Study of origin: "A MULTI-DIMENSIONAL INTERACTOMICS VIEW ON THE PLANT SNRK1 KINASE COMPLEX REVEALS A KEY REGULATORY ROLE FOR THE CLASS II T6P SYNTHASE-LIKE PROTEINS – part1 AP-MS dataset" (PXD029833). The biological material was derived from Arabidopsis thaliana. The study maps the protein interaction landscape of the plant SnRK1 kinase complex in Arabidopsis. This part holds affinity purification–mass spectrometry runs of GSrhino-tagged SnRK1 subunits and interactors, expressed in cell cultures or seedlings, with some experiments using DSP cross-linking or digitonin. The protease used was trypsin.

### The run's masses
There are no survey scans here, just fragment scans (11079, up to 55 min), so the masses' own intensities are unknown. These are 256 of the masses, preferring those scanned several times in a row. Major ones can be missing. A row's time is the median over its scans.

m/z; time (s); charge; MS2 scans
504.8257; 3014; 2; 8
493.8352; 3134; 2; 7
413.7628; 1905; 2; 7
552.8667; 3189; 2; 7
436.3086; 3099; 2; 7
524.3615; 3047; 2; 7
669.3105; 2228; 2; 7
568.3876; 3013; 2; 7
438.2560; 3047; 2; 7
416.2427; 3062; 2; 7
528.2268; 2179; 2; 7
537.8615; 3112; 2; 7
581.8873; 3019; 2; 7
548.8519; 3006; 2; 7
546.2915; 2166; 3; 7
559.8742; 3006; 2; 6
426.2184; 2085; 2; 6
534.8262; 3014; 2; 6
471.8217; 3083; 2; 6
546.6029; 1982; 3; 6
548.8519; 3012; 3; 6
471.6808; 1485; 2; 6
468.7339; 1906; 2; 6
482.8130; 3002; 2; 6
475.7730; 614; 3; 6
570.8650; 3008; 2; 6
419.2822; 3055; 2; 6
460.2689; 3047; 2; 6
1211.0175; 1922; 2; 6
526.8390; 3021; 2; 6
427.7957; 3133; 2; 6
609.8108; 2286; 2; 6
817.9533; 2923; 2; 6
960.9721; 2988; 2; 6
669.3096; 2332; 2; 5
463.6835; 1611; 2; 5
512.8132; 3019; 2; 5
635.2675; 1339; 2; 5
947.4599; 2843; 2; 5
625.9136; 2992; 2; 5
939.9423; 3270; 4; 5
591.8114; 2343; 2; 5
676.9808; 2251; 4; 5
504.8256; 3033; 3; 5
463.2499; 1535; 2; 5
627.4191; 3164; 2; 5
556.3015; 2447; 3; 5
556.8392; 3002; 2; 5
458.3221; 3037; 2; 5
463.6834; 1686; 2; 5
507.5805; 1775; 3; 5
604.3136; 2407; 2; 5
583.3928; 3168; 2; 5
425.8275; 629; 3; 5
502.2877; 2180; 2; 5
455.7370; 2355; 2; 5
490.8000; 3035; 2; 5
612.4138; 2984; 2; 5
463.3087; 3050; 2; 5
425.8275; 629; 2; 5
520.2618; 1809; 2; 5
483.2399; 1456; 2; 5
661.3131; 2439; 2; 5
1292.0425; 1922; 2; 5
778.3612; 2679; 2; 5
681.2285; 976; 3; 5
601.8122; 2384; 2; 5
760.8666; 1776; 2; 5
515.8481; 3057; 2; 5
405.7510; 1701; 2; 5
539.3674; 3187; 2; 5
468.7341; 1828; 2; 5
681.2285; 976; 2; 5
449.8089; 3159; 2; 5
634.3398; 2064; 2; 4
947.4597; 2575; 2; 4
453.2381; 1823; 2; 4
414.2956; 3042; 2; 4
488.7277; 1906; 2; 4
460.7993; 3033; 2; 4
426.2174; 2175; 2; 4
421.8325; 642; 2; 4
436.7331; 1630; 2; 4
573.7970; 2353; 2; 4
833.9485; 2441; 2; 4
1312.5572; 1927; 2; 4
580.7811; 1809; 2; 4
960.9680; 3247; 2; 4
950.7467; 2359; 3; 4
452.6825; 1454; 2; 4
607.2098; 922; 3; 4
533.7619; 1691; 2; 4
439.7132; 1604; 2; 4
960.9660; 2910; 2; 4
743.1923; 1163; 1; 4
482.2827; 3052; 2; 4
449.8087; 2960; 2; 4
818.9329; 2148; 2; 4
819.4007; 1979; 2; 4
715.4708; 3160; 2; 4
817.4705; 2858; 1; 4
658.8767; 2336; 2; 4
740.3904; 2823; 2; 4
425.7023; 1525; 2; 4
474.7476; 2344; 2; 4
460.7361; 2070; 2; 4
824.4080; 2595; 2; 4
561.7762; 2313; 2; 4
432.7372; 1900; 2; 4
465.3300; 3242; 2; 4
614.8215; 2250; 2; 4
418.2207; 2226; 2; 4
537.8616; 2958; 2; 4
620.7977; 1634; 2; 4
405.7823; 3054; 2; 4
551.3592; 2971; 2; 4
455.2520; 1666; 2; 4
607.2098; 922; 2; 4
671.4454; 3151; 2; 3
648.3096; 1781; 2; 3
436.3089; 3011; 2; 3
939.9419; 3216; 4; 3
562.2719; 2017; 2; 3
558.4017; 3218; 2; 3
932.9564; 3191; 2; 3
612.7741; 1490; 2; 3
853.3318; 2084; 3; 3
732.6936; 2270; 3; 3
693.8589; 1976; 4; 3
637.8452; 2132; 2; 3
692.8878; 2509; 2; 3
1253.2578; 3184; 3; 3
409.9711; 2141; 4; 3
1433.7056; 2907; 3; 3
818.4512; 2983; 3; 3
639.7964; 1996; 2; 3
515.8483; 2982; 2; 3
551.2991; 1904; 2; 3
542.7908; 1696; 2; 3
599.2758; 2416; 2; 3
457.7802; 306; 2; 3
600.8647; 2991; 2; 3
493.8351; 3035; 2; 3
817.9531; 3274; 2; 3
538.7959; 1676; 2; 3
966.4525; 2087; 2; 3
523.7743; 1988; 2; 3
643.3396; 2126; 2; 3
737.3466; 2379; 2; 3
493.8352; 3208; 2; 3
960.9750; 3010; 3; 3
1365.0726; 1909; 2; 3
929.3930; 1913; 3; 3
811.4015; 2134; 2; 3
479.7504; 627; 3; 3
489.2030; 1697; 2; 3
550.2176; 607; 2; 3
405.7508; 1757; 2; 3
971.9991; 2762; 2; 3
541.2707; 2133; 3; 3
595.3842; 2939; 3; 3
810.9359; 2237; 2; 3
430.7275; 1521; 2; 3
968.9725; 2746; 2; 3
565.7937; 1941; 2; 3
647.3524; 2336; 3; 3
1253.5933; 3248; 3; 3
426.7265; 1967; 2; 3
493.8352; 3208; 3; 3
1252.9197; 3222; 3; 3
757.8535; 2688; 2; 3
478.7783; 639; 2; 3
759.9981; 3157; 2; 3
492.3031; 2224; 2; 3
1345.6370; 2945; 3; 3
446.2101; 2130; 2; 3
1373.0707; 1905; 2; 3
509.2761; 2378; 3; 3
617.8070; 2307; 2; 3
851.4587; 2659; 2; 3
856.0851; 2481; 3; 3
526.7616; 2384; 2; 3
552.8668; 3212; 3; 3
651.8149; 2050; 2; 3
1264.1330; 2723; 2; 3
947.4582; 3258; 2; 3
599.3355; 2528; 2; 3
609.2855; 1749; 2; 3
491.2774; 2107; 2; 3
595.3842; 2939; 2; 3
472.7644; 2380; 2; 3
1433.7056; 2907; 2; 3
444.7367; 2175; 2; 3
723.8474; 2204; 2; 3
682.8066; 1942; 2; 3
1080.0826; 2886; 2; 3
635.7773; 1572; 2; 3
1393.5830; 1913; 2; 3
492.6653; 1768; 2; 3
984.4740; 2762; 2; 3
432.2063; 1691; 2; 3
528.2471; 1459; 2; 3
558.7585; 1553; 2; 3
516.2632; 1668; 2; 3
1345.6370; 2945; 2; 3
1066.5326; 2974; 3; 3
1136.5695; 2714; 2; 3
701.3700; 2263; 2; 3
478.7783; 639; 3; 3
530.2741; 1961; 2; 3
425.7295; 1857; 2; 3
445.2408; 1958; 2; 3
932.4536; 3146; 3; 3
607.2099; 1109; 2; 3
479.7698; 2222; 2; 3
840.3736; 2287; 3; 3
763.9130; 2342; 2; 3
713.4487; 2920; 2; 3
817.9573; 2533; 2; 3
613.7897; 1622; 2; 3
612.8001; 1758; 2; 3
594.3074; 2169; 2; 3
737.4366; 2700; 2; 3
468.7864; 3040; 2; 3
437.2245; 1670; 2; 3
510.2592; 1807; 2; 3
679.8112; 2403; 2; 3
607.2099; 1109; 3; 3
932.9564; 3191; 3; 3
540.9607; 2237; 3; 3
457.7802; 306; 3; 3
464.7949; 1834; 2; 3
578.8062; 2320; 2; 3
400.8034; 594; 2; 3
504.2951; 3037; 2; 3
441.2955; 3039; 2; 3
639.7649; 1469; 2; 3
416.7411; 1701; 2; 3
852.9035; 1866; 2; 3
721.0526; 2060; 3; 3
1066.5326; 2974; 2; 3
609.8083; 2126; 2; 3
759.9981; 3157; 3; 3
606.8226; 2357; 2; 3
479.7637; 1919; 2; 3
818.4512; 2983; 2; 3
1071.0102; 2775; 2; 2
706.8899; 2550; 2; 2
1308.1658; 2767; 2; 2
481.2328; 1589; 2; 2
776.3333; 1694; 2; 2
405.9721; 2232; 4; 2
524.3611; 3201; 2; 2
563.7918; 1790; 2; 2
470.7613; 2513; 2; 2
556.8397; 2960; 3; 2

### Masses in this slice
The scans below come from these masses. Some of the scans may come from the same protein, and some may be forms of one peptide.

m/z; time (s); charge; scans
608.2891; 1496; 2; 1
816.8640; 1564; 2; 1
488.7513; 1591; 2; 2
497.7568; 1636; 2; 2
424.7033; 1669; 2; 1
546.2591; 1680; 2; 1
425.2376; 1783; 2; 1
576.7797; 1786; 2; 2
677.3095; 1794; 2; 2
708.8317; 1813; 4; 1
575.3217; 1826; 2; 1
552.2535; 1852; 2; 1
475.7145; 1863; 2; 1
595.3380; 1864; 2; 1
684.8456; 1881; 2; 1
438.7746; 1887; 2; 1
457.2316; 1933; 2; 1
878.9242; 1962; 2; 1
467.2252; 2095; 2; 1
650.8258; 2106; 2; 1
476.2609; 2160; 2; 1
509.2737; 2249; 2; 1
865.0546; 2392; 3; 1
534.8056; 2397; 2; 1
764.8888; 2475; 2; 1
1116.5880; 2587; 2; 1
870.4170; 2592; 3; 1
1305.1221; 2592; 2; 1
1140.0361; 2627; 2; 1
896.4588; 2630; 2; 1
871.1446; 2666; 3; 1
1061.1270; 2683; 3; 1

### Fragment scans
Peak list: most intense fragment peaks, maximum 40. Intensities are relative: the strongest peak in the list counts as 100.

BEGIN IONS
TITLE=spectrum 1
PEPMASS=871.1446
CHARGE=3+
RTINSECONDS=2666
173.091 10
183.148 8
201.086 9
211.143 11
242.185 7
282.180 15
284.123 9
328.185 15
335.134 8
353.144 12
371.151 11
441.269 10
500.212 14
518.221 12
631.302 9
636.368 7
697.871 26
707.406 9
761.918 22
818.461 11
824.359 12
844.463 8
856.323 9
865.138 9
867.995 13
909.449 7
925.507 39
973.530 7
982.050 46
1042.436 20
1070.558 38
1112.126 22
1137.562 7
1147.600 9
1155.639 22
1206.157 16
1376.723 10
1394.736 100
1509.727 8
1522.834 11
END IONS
Ions assigned: 173.091: a_2; 183.148: internal LP-CO; 201.086: b_2; 211.143: internal LP; 242.185: internal LK; 284.123: b_3-H2O; 328.185: internal LDV; 371.151: b_4-H2O; 441.269: internal LLDV; 518.221: b_5-H2O; 631.302: b_6-H2O; 636.368: y_5; 697.871: y_12²⁺; 707.406: y_6; 761.918: y_13²⁺; 818.461: y_14²⁺; 844.463: y_7; 865.138: parent-H2O³⁺; 867.995: y_15²⁺; 925.507: y_16²⁺; 973.530: y_17-NH3²⁺; 982.050: y_17²⁺; 1070.558: y_9; 1112.126: y_19²⁺; 1155.639: y_20²⁺; 1206.157: y_21²⁺; 1376.723: y_12-H2O; 1394.736: y_12; 1522.834: y_13
Possible sequences:
* EATSFLLDVLKPNLPEHAFLQTK (0.99)
Source protein: Clathrin heavy chain 2 (CHC2, Q0WLB5)

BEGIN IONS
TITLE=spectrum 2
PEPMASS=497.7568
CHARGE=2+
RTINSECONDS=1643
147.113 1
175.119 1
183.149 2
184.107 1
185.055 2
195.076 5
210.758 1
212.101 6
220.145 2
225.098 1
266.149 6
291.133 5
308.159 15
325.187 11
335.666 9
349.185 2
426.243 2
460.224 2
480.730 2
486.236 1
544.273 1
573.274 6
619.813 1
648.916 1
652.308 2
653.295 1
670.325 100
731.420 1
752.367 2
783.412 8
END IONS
Ions assigned: 175.119: y_1; 184.107: a_2; 195.076: b_2-NH3; 212.101: b_2; 225.098: internal SH; 308.159: b_3-NH3; 325.187: b_3; 335.666: y_6²⁺; 349.185: y_3; 573.274: y_5; 653.295: y_6-NH3; 670.325: y_6; 783.412: y_7
Possible sequences:
* NPLPSHSSR (0.99)
Source protein: Ubiquitin-like domain-containing protein (C24_LOCUS23158, A0A5S9Y728)

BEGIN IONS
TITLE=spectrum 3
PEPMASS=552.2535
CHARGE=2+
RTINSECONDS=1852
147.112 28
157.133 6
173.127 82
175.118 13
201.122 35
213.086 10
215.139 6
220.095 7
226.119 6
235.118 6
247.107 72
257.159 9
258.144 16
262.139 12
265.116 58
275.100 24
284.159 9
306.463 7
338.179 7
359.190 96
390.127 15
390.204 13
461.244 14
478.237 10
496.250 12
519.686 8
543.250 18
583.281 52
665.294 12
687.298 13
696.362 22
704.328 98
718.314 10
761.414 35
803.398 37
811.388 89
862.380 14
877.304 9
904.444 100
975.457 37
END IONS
Ions assigned: 147.112: y_1; 262.139: y_2; 265.116: a_2; 275.100: b_2-H2O; 338.179: internal LSH; 359.190: y_3; 390.127: b_3-H2O; 478.237: y_4-H2O; 496.250: y_4; 543.250: parent-H2O²⁺; 583.281: y_5; 696.362: y_6; 811.388: y_7
Possible sequences:
* EYDLSHPDK (0.99)
Source protein: hypothetical protein (AT9943_LOCUS18664, A0A7G2F6T4)

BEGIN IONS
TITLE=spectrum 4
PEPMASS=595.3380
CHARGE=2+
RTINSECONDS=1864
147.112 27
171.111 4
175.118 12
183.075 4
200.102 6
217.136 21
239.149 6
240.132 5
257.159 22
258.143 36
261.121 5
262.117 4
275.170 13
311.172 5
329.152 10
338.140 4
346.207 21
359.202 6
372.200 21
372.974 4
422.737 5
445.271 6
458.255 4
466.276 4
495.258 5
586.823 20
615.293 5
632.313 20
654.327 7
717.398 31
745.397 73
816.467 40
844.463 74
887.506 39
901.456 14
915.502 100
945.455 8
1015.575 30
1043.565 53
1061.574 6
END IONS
Ions assigned: 147.112: y_1; 171.111: internal VA; 200.102: internal AQ; 257.159: y_2-H2O; 258.143: y_2-NH3; 261.121: internal PY; 275.170: y_2; 346.207: y_3; 372.200: b_3; 422.737: b_7²⁺; 445.271: y_4; 458.255: b_8²⁺; 586.823: parent-NH3²⁺; 632.313: b_5; 717.398: a_6; 745.397: b_6; 816.467: a_7; 844.463: b_7; 887.506: a_8; 915.502: b_8; 1043.565: b_9
Possible sequences:
* SQRPYIVAQK (0.99)
Source protein: Bms1-type G domain-containing protein (AN1_LOCUS3667, A0A654EGI8)

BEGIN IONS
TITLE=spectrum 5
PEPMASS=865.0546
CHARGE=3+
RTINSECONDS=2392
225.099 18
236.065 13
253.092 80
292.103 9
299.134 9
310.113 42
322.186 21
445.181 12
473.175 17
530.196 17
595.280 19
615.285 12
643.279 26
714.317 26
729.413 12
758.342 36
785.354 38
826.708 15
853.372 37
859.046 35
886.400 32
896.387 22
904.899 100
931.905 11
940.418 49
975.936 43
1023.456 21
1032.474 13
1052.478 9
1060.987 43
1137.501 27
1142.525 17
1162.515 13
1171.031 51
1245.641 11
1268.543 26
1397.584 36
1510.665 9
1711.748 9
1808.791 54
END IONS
Ions assigned: 225.099: a_2; 253.092: b_2; 292.103: b_3-H2O; 299.134: internal PSN; 310.113: b_3; 322.186: y_2; 445.181: a_4; 473.175: b_4; 530.196: b_5; 595.280: y_5; 615.285: a_6; 643.279: b_6; 714.317: b_7; 758.342: y_6; 785.354: b_8; 826.708: y_22³⁺; 859.046: parent-H2O³⁺; 886.400: y_7; 896.387: y_15-NH3²⁺; 904.899: y_15²⁺; 931.905: y_16-NH3²⁺; 940.418: y_16²⁺; 975.936: y_17²⁺; 1023.456: y_8; 1032.474: y_18²⁺; 1052.478: y_19-NH3²⁺; 1060.987: y_19²⁺; 1137.501: y_9; 1142.525: y_20²⁺; 1162.515: y_21-NH3²⁺; 1171.031: y_21²⁺; 1268.543: y_10; 1397.584: y_11; 1510.665: y_12; 1711.748: y_14; 1808.791: y_15
Possible sequences:
* DHGYGLAAPSNIEMNHQYGSEFR (0.99)
Source protein: hypothetical protein (At5g62760, A0A654GDK5)

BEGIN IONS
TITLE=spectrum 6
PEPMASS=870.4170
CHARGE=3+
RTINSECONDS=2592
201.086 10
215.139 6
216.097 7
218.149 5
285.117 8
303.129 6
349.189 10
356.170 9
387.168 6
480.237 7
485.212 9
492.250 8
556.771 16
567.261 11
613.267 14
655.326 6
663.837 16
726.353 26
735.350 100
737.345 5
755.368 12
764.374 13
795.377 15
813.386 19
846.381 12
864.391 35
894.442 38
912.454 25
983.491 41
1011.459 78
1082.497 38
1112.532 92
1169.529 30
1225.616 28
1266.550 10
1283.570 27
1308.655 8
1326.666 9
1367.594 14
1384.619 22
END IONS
Ions assigned: 201.086: internal AE; 215.139: internal IT; 216.097: internal TN; 218.149: y_2; 285.117: internal TNS-H2O; 303.129: internal TNS; 349.189: y_3; 356.170: b_3; 387.168: internal PASM; 485.212: b_4; 492.250: b_9²⁺; 556.771: b_10²⁺; 567.261: y_5; 613.267: b_5; 655.326: b_12-NH3²⁺; 663.837: b_12²⁺; 726.353: b_6; 735.350: y_7; 755.368: b_14-H2O²⁺; 764.374: b_14²⁺; 795.377: b_7-H2O; 813.386: b_7; 846.381: y_8-H2O; 864.391: y_8; 894.442: b_8-H2O; 912.454: b_8; 983.491: b_9; 1011.459: y_9; 1082.497: y_10; 1112.532: b_10; 1169.529: y_11; 1225.616: b_11; 1266.550: y_12-NH3; 1283.570: y_12; 1308.655: b_12-H2O; 1326.666: b_12; 1367.594: y_13-NH3; 1384.619: y_13
Possible sequences:
* AFHEQLSVAEITNSAFEPASMMAK (0.99)
Source protein: Tubulin alpha-2 chain (TUBA2, B9DGT7) (or a close relative)

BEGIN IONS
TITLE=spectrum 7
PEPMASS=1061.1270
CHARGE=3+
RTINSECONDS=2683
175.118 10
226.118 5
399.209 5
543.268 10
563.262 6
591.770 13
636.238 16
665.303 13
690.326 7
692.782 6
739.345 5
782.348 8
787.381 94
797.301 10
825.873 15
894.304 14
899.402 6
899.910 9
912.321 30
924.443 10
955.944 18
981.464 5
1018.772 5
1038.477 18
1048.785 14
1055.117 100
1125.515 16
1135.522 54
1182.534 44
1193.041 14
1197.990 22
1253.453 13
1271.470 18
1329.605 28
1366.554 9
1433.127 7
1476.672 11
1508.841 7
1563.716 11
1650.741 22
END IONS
Ions assigned: 175.118: y_1; 399.209: y_3; 543.268: y_5; 563.262: y_11²⁺; 591.770: y_12²⁺; 636.238: b_14²⁺; 665.303: y_13²⁺; 690.326: y_6; 692.782: b_15²⁺; 782.348: y_15²⁺; 787.381: y_7; 797.301: b_10; 825.873: y_16²⁺; 894.304: b_11-H2O; 899.402: y_17²⁺; 899.910: y_17²⁺ 13C; 912.321: b_11; 924.443: y_8; 955.944: y_18²⁺; 981.464: y_9; 1038.477: y_10; 1055.117: parent-H2O³⁺; 1125.515: y_11; 1135.522: y_21²⁺; 1182.534: y_12; 1193.041: y_22²⁺; 1197.990: b_25²⁺; 1253.453: b_14-H2O; 1271.470: b_14; 1329.605: y_13; 1366.554: b_15-H2O; 1476.672: y_14; 1563.716: y_15; 1650.741: y_16
Possible sequences:
* EGMGGGGGGHDPFDIFSSFFGSGGHPFGSHSR (0.99)
Source protein: Chaperone protein dnaJ 2 (ATJ2, P42825)

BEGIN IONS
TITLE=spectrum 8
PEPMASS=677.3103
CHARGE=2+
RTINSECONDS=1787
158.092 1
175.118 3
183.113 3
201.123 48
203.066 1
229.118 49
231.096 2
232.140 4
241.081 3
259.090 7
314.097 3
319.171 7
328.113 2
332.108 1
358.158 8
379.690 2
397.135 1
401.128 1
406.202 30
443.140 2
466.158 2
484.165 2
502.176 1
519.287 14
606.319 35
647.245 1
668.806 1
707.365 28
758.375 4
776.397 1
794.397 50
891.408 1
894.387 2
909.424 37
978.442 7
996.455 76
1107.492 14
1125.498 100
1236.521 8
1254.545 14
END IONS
Ions assigned: 158.092: y_1-NH3; 175.118: y_1; 201.123: a_2; 203.066: internal SD; 229.118: b_2; 231.096: internal EE-CO; 232.140: y_2; 241.081: internal EE-H2O; 259.090: internal EE; 314.097: internal ESD-H2O; 319.171: y_3; 332.108: internal ESD; 358.158: b_3; 406.202: y_4; 519.287: y_5; 606.319: y_6; 647.245: b_6; 707.365: y_7; 794.397: y_8; 891.408: y_9-H2O; 909.424: y_9; 978.442: y_10-H2O; 996.455: y_10; 1107.492: y_11-H2O; 1125.498: y_11; 1236.521: y_12-H2O; 1254.545: y_12
Possible sequences:
* VEESDSTSLSSGR (0.99)
Source protein: hypothetical protein (At5g62760, A0A654GDK5)

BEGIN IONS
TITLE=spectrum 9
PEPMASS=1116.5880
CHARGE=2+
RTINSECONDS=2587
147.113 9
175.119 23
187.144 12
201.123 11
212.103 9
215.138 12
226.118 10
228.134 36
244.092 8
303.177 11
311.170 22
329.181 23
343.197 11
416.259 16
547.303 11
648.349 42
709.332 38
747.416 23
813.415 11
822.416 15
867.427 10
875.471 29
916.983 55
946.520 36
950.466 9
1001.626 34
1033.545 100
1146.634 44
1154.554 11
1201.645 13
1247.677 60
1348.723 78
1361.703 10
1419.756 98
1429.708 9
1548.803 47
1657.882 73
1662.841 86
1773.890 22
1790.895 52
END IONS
Ions assigned: 175.119: y_1; 187.144: internal TL-CO; 201.123: internal LS; 215.138: internal TL; 228.134: b_2; 244.092: internal NE; 303.177: y_2; 311.170: b_3-H2O; 329.181: b_3; 343.197: internal QTL; 416.259: y_3; 547.303: y_4; 648.349: y_5; 747.416: y_6; 813.415: b_7; 867.427: b_8-NH3; 875.471: y_7; 946.520: y_8; 1033.545: y_9; 1146.634: y_10; 1247.677: y_11; 1348.723: y_12; 1419.756: y_13; 1548.803: y_14; 1662.841: y_15; 1773.890: y_16-NH3; 1790.895: y_16
Possible sequences:
* VQTLQNEATTLSAQVTMLQR (0.99)
Source protein: Transcription factor VIP1 (VIP1, Q9MA75)

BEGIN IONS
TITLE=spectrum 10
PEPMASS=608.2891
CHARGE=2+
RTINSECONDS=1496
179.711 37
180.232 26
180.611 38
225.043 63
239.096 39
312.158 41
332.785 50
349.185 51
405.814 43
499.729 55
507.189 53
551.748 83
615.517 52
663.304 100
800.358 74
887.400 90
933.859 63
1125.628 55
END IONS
Ions assigned: 312.158: b_3-NH3; 349.185: y_3; 551.748: y_10²⁺; 663.304: y_6; 800.358: y_7; 887.400: y_8
Possible sequences:
* LSQSHAQDSSR (0.99)
Source protein: Reverse transcriptase zinc-binding domain-containing protein (AN1_LOCUS13899, A0A654FA88)

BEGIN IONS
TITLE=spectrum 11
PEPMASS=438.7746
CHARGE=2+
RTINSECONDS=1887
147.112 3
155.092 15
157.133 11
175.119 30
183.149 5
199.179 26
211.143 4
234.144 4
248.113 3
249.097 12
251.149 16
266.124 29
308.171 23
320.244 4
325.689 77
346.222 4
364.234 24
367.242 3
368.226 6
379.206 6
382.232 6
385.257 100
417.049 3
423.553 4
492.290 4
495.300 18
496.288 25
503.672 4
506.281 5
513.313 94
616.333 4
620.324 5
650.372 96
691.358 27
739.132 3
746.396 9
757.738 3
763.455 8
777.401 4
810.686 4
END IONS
Ions assigned: 175.119: y_1; 183.149: internal PL-CO; 199.179: a_2; 211.143: internal PL; 251.149: internal LH; 266.124: internal HQ; 325.689: y_5²⁺; 346.222: b_3-H2O; 364.234: b_3; 367.242: y_3-H2O; 368.226: y_3-NH3; 379.206: internal LHQ; 382.232: y_6²⁺; 385.257: y_3; 492.290: b_4; 495.300: y_4-H2O; 496.288: y_4-NH3; 513.313: y_4; 650.372: y_5; 763.455: y_6
Possible sequences:
* LLHQPLR (0.98)
Source protein: Small ribosomal subunit protein uS4m (RPS4, Q31708)

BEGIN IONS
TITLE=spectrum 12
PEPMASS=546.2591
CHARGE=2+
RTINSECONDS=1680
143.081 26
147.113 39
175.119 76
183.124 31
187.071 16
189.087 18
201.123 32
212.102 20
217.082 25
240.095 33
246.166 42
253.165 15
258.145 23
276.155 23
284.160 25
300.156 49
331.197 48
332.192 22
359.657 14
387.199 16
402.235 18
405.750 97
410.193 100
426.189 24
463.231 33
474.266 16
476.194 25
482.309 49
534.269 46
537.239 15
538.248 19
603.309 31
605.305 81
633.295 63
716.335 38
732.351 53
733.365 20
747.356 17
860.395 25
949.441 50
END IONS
Ions assigned: 143.081: b_2; 147.113: y_1; 201.123: y_2-NH3; 212.102: b_3-H2O; 332.192: y_3; 463.231: y_4; 534.269: y_5; 605.305: y_6; 716.335: y_7-NH3; 733.365: y_7; 949.441: y_9
Possible sequences:
* AASEQAAMNAK (0.99)
Source protein: Acyl-CoA-binding domain-containing protein 4 (ACBP4, Q9MA55)

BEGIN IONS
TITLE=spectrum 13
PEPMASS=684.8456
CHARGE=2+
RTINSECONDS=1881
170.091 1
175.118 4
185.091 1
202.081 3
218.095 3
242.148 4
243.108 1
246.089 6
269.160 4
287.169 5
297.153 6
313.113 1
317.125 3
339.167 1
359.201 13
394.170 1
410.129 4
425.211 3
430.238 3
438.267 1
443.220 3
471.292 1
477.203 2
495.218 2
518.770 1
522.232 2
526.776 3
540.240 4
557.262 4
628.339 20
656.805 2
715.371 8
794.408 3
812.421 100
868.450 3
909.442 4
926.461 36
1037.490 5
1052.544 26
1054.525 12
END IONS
Ions assigned: 175.118: y_1; 185.091: internal PS; 202.081: b_3; 242.148: internal LQ; 243.108: internal QN; 297.153: b_4-H2O; 359.201: y_3; 425.211: b_5-H2O; 430.238: y_4; 443.220: b_5; 540.240: b_6-NH3; 557.262: b_6; 628.339: y_6; 715.371: y_7; 794.408: y_8-H2O; 812.421: y_8; 909.442: y_9-NH3; 926.461: y_9; 1037.490: y_10-NH3; 1054.525: y_10
Possible sequences:
* GGSLQNPSPTAPSR (0.99)
Source protein: DUF7725 domain-containing protein (At5g53620, A0A178UAS7)

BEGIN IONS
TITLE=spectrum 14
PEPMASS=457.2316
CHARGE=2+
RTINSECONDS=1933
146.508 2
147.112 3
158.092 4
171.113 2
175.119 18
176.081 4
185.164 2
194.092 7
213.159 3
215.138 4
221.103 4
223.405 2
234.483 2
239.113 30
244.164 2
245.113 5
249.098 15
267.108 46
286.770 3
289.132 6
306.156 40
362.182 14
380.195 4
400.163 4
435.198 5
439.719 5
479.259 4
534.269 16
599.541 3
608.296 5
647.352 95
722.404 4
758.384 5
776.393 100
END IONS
Ions assigned: 158.092: y_1-NH3; 175.119: y_1; 185.164: internal LV-CO; 213.159: internal LV; 239.113: a_2; 249.098: b_2-H2O; 267.108: b_2; 289.132: y_2-NH3; 306.156: y_2; 362.182: b_3-H2O; 380.195: b_3; 435.198: y_3; 479.259: b_4; 534.269: y_4; 608.296: b_5; 647.352: y_5; 758.384: y_6-H2O; 776.393: y_6
Possible sequences:
* HELVEMR (0.99)
Source protein: Clathrin heavy chain 2 (CHC2, Q0WLB5) (or a close relative)

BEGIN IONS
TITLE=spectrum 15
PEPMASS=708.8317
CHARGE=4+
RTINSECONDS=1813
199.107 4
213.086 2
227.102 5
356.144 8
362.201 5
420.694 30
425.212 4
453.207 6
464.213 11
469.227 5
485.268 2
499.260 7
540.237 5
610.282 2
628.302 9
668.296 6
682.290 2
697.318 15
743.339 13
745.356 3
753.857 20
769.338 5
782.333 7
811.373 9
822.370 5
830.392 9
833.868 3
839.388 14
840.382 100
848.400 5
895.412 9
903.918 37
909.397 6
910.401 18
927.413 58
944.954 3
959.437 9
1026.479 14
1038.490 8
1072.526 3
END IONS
Ions assigned: 199.107: internal PE-CO; 213.086: internal PD; 227.102: internal PE; 356.144: internal PEE; 362.201: y_4; 420.694: y_8²⁺; 425.212: a_4; 453.207: b_4; 464.213: y_9²⁺; 469.227: internal PEEL; 499.260: y_5; 540.237: b_5; 628.302: y_6; 668.296: b_6; 697.318: b_12²⁺; 753.857: b_13²⁺; 782.333: b_7; 811.373: b_14²⁺; 822.370: y_8-H2O; 840.382: y_8; 903.918: b_16²⁺; 909.397: y_9-H2O; 910.401: b_8; 927.413: y_9; 1026.479: y_10; 1038.490: b_9
Possible sequences:
* LDSHSQNQKPEELN(deam)GQVSPDEHSGAK (0.95)
Source protein: DUF7725 domain-containing protein (At5g53620, A0A178UAS7)

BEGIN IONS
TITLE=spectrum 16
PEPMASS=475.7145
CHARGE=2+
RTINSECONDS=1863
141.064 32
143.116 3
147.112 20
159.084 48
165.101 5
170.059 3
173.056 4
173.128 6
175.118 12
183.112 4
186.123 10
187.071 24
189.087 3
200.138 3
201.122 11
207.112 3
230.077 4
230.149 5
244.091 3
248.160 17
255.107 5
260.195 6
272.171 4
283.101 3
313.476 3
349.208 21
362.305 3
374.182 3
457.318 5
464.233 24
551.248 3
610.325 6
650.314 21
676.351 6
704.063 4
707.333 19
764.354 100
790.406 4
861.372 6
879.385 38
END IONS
Ions assigned: 147.112: y_1; 173.056: internal DG; 187.071: b_2; 230.077: internal DGG; 230.149: y_2-H2O; 244.091: b_3; 248.160: y_2; 283.101: b_4-H2O; 349.208: y_3; 464.233: y_4; 650.314: y_5; 707.333: y_6; 764.354: y_7; 861.372: y_8-H2O; 879.385: y_8
Possible sequences:
* ADGGWDTTK (0.99)
Source protein: Protein transport protein SEC13 homolog A (SEC13A, Q9SRI1)

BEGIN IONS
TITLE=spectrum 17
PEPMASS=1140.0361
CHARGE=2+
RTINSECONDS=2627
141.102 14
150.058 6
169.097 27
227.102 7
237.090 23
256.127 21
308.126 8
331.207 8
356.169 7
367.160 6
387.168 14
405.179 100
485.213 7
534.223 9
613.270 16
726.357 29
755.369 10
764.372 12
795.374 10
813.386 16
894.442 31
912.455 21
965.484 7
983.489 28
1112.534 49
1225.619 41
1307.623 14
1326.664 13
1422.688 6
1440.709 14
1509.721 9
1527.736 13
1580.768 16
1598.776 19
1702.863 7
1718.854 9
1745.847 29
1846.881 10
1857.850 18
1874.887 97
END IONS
Compared with scan 6, this peptide measures about 330.17 Da lighter. Shared peaks include that scan's b_6, b_7, b_8, b_9, b_10, b_11, b_12 and b_14²⁺. Shifted by that mass: scan 6's y_5 to 237.090 (y_2 here), y_7 to 405.179 (y_4 here), y_8 to 534.223 (y_5 here).
Ions assigned: 141.102: internal PA-CO; 150.058: y_1; 169.097: internal PA; 227.102: internal EP; 237.090: y_2; 256.127: internal PAS; 308.126: y_3; 356.169: b_3; 387.168: y_4-H2O; 405.179: y_4; 485.213: b_4; 534.223: y_5; 613.270: b_5; 726.357: b_6; 755.369: b_14-H2O²⁺; 764.372: b_14²⁺; 795.374: b_7-H2O; 813.386: b_7; 894.442: b_8-H2O; 912.455: b_8; 965.484: b_9-H2O; 983.489: b_9; 1112.534: b_10; 1225.619: b_11; 1326.664: b_12; 1422.688: b_13-H2O; 1440.709: b_13; 1509.721: b_14-H2O; 1527.736: b_14; 1580.768: b_15-H2O; 1598.776: b_15; 1745.847: b_16; 1846.881: a_17; 1857.850: b_17-NH3; 1874.887: b_17
Possible sequences:
* AFHEQLSVAEITNSAFEPASM (0.99)
Source protein: Tubulin alpha-2 chain (TUBA2, B9DGT7) (or a close relative)

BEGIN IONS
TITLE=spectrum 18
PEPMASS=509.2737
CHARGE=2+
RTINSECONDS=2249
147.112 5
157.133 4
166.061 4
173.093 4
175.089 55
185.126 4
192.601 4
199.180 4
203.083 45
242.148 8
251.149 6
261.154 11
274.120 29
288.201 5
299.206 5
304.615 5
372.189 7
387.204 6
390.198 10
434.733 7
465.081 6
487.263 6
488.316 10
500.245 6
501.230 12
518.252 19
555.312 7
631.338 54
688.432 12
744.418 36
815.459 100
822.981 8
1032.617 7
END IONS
Ions assigned: -
Possible sequences: unassigned

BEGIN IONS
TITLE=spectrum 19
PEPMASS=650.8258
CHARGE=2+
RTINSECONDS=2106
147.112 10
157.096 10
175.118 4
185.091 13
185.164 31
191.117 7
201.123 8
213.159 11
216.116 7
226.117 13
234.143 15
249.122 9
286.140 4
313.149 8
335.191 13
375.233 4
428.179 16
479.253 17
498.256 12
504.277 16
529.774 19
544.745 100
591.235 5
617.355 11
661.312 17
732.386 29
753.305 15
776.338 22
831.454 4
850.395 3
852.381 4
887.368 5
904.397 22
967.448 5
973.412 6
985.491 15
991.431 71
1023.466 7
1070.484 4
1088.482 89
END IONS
Ions assigned: 147.112: y_1; 157.096: internal PS-CO; 185.091: internal PS; 185.164: a_2; 213.159: b_2; 234.143: y_2; 313.149: internal PSQ; 335.191: y_3; 428.179: internal YYT; 498.256: y_4; 544.745: y_9²⁺; 591.235: internal PSQDY; 661.312: y_5; 776.338: y_6; 887.368: y_7-NH3; 904.397: y_7; 973.412: y_8-H2O; 991.431: y_8; 1088.482: y_9
Possible sequences:
* VLPSQDYYTSK (0.99)
Source protein: hypothetical protein (AT9943_LOCUS18664, A0A7G2F6T4)

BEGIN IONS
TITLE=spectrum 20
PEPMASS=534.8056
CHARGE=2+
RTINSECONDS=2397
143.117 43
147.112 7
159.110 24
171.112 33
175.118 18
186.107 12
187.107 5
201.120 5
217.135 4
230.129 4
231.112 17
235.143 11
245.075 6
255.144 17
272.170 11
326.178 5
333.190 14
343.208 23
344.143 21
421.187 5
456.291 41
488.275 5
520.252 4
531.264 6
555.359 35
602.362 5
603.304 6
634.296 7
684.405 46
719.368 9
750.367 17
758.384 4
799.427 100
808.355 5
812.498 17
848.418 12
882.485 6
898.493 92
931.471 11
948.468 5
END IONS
Ions assigned: 143.117: a_2; 171.112: b_2; 175.118: y_1; 245.075: internal DE; 255.144: y_2-NH3; 272.170: y_2; 326.178: y_3-NH3; 343.208: y_3; 344.143: internal VDE; 456.291: y_4; 555.359: y_5; 684.405: y_6; 799.427: y_7; 898.493: y_8
Possible sequences:
* AVVDEVLAPR (0.99)
Source protein: MA3 DOMAIN-CONTAINING TRANSLATION REGULATORY FACTOR 2 (MRF2, O80548)

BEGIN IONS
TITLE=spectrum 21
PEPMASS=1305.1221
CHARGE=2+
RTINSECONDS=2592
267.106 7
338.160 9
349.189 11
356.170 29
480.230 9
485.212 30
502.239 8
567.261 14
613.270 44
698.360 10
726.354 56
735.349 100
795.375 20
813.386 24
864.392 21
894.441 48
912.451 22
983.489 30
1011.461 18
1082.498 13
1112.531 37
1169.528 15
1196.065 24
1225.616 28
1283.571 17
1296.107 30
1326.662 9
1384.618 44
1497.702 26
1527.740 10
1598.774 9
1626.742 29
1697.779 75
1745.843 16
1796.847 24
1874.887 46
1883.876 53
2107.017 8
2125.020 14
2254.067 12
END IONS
The same neutral mass as scan 6, in a different charge state and at about the same time. Shared peaks include that scan's y_5, y_7, y_8, y_9, y_10, y_11, y_12 and y_13.
Ions assigned: 267.106: internal HE; 338.160: b_3-H2O; 349.189: y_3; 356.170: b_3; 480.230: y_4; 485.212: b_4; 567.261: y_5; 613.270: b_5; 698.360: a_6; 726.354: b_6; 735.349: y_7; 795.375: b_7-H2O; 813.386: b_7; 864.392: y_8; 894.441: b_8-H2O; 912.451: b_8; 983.489: b_9; 1011.461: y_9; 1082.498: y_10; 1112.531: b_10; 1169.528: y_11; 1196.065: y_22²⁺; 1225.616: b_11; 1283.571: y_12; 1296.107: parent-H2O²⁺; 1326.662: b_12; 1384.618: y_13; 1497.702: y_14; 1527.740: b_14; 1598.774: b_15; 1626.742: y_15; 1697.779: y_16; 1745.843: b_16; 1796.847: y_17; 1874.887: b_17; 1883.876: y_18; 2107.017: y_20-H2O; 2125.020: y_20; 2254.067: y_21
Possible sequences:
* AFHEQLSVAEITNSAFEPASMMAK (0.99)
Source protein: Tubulin alpha-2 chain (TUBA2, B9DGT7) (or a close relative)

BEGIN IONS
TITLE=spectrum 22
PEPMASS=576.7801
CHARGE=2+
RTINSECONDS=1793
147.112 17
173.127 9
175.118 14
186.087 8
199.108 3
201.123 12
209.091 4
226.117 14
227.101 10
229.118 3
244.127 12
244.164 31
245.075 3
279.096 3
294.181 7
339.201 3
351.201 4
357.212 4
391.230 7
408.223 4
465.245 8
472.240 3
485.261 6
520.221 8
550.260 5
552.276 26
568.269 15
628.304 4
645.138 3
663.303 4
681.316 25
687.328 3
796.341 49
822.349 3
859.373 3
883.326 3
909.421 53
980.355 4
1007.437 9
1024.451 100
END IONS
Ions assigned: 147.112: y_1; 201.123: internal DI-CO; 226.117: b_2-H2O; 227.101: b_2-NH3; 229.118: internal DI; 244.127: b_2; 245.075: internal DE; 294.181: y_2; 339.201: b_3-H2O; 351.201: y_3; 357.212: b_3; 408.223: y_4; 465.245: y_5; 472.240: b_4; 552.276: y_6; 568.269: parent-NH3²⁺; 663.303: y_7-H2O; 681.316: y_7; 796.341: y_8; 859.373: b_9; 909.421: y_9; 1007.437: y_10-NH3; 1024.451: y_10
Possible sequences:
* KDIDESGGGFK (0.99)
Source protein: Ribosomal protein L1p/L10e family (C24_LOCUS10609, A0A5S9X6F2)

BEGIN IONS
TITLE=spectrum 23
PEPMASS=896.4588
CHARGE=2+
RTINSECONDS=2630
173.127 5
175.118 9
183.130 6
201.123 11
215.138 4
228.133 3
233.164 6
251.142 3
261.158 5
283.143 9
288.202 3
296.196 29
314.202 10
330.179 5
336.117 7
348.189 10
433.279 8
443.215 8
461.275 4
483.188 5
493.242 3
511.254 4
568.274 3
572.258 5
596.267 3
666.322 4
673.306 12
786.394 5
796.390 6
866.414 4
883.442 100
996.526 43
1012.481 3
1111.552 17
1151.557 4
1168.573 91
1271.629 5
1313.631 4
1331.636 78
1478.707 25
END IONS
Ions assigned: 173.127: a_2; 175.118: y_1; 201.123: b_2; 215.138: internal IT; 233.164: internal LF-CO; 261.158: internal LF; 296.196: b_3-H2O; 330.179: internal SLF-H2O; 336.117: internal YGD; 348.189: internal SLF; 433.279: a_4; 443.215: y_3; 461.275: b_4; 483.188: internal FYGD; 511.254: internal SLFY; 572.258: y_4; 666.322: y_11²⁺; 673.306: y_5; 786.394: y_6; 796.390: b_7; 866.414: y_7-NH3; 883.442: y_7; 996.526: y_8; 1111.552: y_9; 1151.557: y_10-NH3; 1168.573: y_10; 1313.631: y_11-H2O; 1331.636: y_11; 1478.707: y_12
Possible sequences:
* LSLFYGDLPITEMHR (0.99)
Source protein: Small ribosomal subunit protein uS4m (RPS4, Q31708)

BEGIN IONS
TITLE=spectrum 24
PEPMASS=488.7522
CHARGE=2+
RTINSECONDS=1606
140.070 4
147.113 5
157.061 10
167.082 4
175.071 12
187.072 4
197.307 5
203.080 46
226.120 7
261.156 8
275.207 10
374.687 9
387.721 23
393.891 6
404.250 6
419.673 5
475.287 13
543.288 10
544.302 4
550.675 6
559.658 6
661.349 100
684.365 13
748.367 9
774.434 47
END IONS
Ions assigned: 147.113: y_1; 175.071: a_2; 187.072: internal GE; 275.207: y_2; 387.721: y_7²⁺; 404.250: y_3; 475.287: y_4; 661.349: y_6; 774.434: y_7
Possible sequences:
* SDLGEAEKK (0.99)
Source protein: Xylulose 5-phosphate/phosphate translocator, chloroplastic (XPT, Q9LF61)

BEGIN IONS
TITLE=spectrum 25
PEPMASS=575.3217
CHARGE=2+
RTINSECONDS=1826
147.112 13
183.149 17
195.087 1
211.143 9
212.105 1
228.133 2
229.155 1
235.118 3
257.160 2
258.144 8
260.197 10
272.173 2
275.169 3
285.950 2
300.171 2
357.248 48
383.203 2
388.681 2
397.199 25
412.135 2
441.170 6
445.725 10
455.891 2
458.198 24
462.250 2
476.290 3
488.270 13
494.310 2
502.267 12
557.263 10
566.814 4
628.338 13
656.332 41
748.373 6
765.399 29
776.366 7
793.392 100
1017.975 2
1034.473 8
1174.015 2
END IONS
Ions assigned: 147.112: y_1; 183.149: internal PL-CO; 211.143: internal PL; 235.118: internal HP; 260.197: y_2; 357.248: y_3; 388.681: b_7-NH3²⁺; 397.199: b_7²⁺; 441.170: b_4-NH3; 445.725: b_8²⁺; 458.198: b_4; 488.270: y_9-H2O²⁺; 494.310: y_4; 502.267: b_9²⁺; 557.263: b_5; 566.814: parent-NH3²⁺; 628.338: a_6; 656.332: b_6; 765.399: a_7; 776.366: b_7-NH3; 793.392: b_7
Possible sequences:
* RGEDVVHPLK (0.99)
Source protein: Chaperone protein dnaJ 2 (ATJ2, P42825) (or a close relative)

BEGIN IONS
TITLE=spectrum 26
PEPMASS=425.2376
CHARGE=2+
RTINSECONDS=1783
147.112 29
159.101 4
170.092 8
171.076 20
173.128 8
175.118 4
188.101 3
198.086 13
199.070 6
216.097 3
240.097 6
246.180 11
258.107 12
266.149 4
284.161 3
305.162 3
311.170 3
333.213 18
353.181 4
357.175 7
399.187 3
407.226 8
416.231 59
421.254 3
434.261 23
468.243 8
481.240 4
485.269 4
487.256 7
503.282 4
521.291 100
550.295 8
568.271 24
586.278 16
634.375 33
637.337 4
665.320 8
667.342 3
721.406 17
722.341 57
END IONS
Ions assigned: 147.112: y_1; 188.101: a_2; 198.086: b_2-H2O; 199.070: b_2-NH3; 216.097: b_2; 246.180: y_2; 311.170: b_3-H2O; 333.213: y_3; 399.187: b_4-NH3; 416.231: parent-H2O²⁺; 434.261: y_4; 503.282: y_5-H2O; 521.291: y_5; 586.278: b_6-H2O; 634.375: y_6; 721.406: y_7
Possible sequences:
* QSLSTSVK (0.99)
Source protein: FCS-Like Zinc finger 2 (FLZ2, Q8VZM9)

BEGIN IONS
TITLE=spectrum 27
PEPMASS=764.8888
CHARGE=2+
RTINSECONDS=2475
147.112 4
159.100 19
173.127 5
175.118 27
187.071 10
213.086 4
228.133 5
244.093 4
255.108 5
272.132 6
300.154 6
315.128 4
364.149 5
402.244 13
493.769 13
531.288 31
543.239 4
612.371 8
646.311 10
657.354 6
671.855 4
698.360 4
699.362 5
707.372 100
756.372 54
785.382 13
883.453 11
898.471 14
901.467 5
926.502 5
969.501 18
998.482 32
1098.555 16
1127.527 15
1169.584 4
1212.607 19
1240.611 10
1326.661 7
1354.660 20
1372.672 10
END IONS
Ions assigned: 175.118: y_1; 187.071: b_2; 228.133: internal LN; 244.093: internal NE; 272.132: y_2-NH3; 300.154: b_3; 315.128: internal NEA; 402.244: y_3; 493.769: y_8²⁺; 531.288: y_4; 543.239: b_5; 646.311: y_5; 671.855: y_11²⁺; 698.360: y_12-H2O²⁺; 707.372: y_12²⁺; 756.372: parent-NH3²⁺; 785.382: y_6-NH3; 883.453: b_8; 898.471: y_7-NH3; 969.501: y_8-NH3; 998.482: b_9; 1098.555: y_9-NH3; 1127.527: b_10; 1240.611: b_11; 1326.661: a_12; 1354.660: b_12
Possible sequences:
* DALNEALRDELNR (0.99)
Source protein: Transcription factor VIP1 (VIP1, Q9MA75)

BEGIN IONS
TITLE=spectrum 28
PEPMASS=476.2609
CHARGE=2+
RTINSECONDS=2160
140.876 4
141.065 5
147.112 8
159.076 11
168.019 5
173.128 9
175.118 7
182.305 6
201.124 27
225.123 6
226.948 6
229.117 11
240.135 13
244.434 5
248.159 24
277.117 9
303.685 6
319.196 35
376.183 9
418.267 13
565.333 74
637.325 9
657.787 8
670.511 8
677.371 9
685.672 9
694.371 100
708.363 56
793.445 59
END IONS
Ions assigned: 141.065: b_2-H2O; 147.112: y_1; 159.076: b_2; 201.124: y_4-NH3²⁺; 229.117: internal VE; 240.135: b_3-H2O; 248.159: y_2; 277.117: internal EF; 319.196: y_3; 376.183: internal VEF; 418.267: y_4; 565.333: y_5; 694.371: y_6; 793.445: y_7
Possible sequences:
* GTVEFVATK (0.99)
Source protein: Protein transport protein SEC24 C (SEC24C, Q9M081)

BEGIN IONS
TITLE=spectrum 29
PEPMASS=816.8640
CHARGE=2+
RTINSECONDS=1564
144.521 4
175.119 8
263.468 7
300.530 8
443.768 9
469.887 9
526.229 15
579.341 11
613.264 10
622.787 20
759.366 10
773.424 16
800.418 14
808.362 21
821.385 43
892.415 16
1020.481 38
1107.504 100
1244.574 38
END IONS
Ions assigned: 175.119: y_1; 526.229: b_5; 613.264: b_6; 622.787: y_13²⁺; 759.366: y_16²⁺; 808.362: parent-NH3²⁺; 821.385: y_9; 892.415: y_10; 1020.481: y_11; 1107.504: y_12; 1244.574: y_13
Possible sequences:
* DSSVHSQAGSSSGPSSR (0.90)
Source protein: Nuclear pore complex protein NUP155 (NUP155, F4HXV6)

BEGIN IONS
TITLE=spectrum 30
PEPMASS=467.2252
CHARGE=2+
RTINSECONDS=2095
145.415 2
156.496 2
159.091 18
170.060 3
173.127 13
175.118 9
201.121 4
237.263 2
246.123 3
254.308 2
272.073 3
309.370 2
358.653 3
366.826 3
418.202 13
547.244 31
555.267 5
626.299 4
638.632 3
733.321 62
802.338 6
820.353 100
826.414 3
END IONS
Ions assigned: 159.091: immonium W; 173.127: a_2; 175.118: y_1; 201.121: b_2; 358.653: y_5-NH3²⁺; 418.202: y_3; 547.244: y_4; 733.321: y_5; 802.338: y_6-H2O; 820.353: y_6
Possible sequences:
* ISWENER (0.99)
Source protein: hypothetical protein (At5g62760, A0A654GDK5)

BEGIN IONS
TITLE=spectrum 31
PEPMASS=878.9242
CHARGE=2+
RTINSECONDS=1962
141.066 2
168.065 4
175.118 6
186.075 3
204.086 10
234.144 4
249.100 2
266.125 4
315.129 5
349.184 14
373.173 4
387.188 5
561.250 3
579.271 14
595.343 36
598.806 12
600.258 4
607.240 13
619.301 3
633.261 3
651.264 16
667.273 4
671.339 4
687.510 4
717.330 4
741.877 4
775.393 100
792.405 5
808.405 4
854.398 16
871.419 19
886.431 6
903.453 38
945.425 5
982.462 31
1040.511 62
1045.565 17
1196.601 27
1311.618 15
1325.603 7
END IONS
Ions assigned: 175.118: y_1; 266.125: internal HQ; 315.129: b_4-H2O; 349.184: y_3; 387.188: internal TGLD; 561.250: b_6; 579.271: y_5; 598.806: y_11²⁺; 600.258: b_7-H2O; 775.393: y_7; 854.398: b_9; 886.431: y_8-NH3; 903.453: y_8; 982.462: b_10; 1040.511: y_9; 1196.601: y_11; 1311.618: y_12
Possible sequences:
* SSTGLDGVHQPVTESSR (0.99)
Source protein: Ubiquitin-like domain-containing protein (C24_LOCUS23158, A0A5S9Y728)

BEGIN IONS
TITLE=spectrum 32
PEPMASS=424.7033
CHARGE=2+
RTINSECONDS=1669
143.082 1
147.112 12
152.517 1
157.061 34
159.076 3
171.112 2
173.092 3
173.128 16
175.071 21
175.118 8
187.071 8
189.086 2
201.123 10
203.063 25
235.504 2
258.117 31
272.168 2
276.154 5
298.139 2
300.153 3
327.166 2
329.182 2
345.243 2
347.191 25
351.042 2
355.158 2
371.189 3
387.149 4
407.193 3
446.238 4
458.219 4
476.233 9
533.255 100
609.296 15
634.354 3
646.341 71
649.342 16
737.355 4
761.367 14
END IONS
Against scan 24, the neutral mass is about 128.10 Da lighter. The peaks in common include scan 24's y_1. Shifted by that mass: scan 24's y_3 to 276.154 (y_2 here), y_4 to 347.191 (y_3 here), y_6 to 533.255 (y_5 here), y_7 to 646.341 (y_6 here).
Ions assigned: 147.112: y_1; 159.076: internal GE-CO; 171.112: internal LG; 175.071: a_2; 187.071: internal GE; 203.063: b_2; 276.154: y_2; 298.139: b_3-H2O; 300.153: internal LGE; 329.182: y_3-H2O; 347.191: y_3; 355.158: b_4-H2O; 371.189: internal LGEA; 387.149: internal GEAE; 458.219: y_4-H2O; 476.233: y_4; 533.255: y_5; 646.341: y_6; 761.367: y_7
Possible sequences:
* SDLGEAEK (0.99)
Source protein: Xylulose 5-phosphate/phosphate translocator, chloroplastic (XPT, Q9LF61)

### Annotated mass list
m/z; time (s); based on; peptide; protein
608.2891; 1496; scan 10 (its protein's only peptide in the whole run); LSQSHAQDSSR; Reverse transcriptase zinc-binding domain-containing protein (A0A654FA88) (rests on one peptide)
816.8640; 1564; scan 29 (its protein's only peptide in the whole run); DSSVHSQAGSSSGPSSR; NUP155 (rests on one peptide)
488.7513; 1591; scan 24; SDLGEAEKK; XPT
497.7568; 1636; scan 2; NPLPSHSSR; Ubiquitin-like domain-containing protein (A0A5S9Y728)
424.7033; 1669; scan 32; SDLGEAEK; XPT
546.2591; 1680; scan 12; AASEQAAMNAK; ACBP4
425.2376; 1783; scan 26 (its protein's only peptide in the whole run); QSLSTSVK; FLZ2 (rests on one peptide)
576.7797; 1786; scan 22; KDIDESGGGFK; Ribosomal protein L1p/L10e family (A0A5S9X6F2)
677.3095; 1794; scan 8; VEESDSTSLSSGR; hypothetical protein (A0A654GDK5)
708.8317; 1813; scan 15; LDSHSQNQKPEELN(deam)GQVSPDEHSGAK; DUF7725 domain-containing protein (A0A178UAS7)
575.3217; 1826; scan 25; RGEDVVHPLK; ATJ2 (or a close relative)
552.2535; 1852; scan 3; EYDLSHPDK; hypothetical protein (A0A7G2F6T4)
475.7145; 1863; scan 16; ADGGWDTTK; SEC13A
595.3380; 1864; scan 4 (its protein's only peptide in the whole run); SQRPYIVAQK; Bms1-type G domain-containing protein (A0A654EGI8) (rests on one peptide)
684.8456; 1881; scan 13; GGSLQNPSPTAPSR; DUF7725 domain-containing protein (A0A178UAS7)
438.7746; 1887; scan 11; LLHQPLR; RPS4
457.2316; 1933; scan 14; HELVEMR; CHC2 (or a close relative)
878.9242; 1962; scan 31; SSTGLDGVHQPVTESSR; Ubiquitin-like domain-containing protein (A0A5S9Y728)
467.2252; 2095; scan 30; ISWENER; hypothetical protein (A0A654GDK5)
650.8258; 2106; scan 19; VLPSQDYYTSK; hypothetical protein (A0A7G2F6T4)
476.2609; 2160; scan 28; GTVEFVATK; SEC24C
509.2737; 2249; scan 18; no label; -
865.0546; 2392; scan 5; DHGYGLAAPSNIEMNHQYGSEFR; hypothetical protein (A0A654GDK5)
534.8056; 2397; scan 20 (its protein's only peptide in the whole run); AVVDEVLAPR; MRF2 (rests on one peptide)
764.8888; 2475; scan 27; DALNEALRDELNR; VIP1
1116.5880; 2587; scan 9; VQTLQNEATTLSAQVTMLQR; VIP1
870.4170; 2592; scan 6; AFHEQLSVAEITNSAFEPASMMAK; TUBA2 (or a close relative)
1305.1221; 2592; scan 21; AFHEQLSVAEITNSAFEPASMMAK; TUBA2 (or a close relative)
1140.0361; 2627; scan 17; AFHEQLSVAEITNSAFEPASM; TUBA2 (or a close relative)
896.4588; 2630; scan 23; LSLFYGDLPITEMHR; RPS4
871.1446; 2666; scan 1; EATSFLLDVLKPNLPEHAFLQTK; CHC2
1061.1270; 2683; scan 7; EGMGGGGGGHDPFDIFSSFFGSGGHPFGSHSR; ATJ2

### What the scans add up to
- Scans 1 and 14: 2 peptides of Clathrin heavy chain 2 (CHC2, Q0WLB5). These scans cover residues 575-597 and 1516-1522 of its 1703 residues. 1 of the peptides could also come from a close relative.
- Scans 2 and 31: 2 peptides of Ubiquitin-like domain-containing protein (C24_LOCUS23158, A0A5S9Y728). These scans cover residues 390-398 and 503-519 of its 671 residues.
- Scans 3 and 19: 2 peptides of hypothetical protein (AT9943_LOCUS18664, A0A7G2F6T4). These scans cover residues 583-591 and 665-675 of its 966 residues.
- Scans 5, 8 and 30: 3 peptides of hypothetical protein (At5g62760, A0A654GDK5). These scans cover residues 135-141, 148-170 and 324-336 of its 644 residues.
- Scans 6, 17 and 21: 2 peptides of Tubulin alpha-2 chain (TUBA2, B9DGT7). These scans cover residues 281-304 of its 450 residues. Each could also come from a close relative.
- Scans 7 and 25: 2 peptides of Chaperone protein dnaJ 2 (ATJ2, P42825). These scans cover residues 81-112 and 118-127 of its 419 residues. 1 of the peptides could also come from a close relative.
- Scans 9 and 27: 2 peptides of Transcription factor VIP1 (VIP1, Q9MA75). These scans cover residues 226-245 and 272-284 of its 341 residues.
- Scans 11 and 23: 2 peptides of Small ribosomal subunit protein uS4m (RPS4, Q31708). These scans cover residues 75-89 and 183-189 of its 362 residues.
- Scans 13 and 15: 2 peptides of DUF7725 domain-containing protein (At5g53620, A0A178UAS7). These scans cover residues 13-26 and 503-528 of its 682 residues.
- Scans 24 and 32: 2 peptides of Xylulose 5-phosphate/phosphate translocator, chloroplastic (XPT, Q9LF61). These scans cover residues 95-103 of its 417 residues.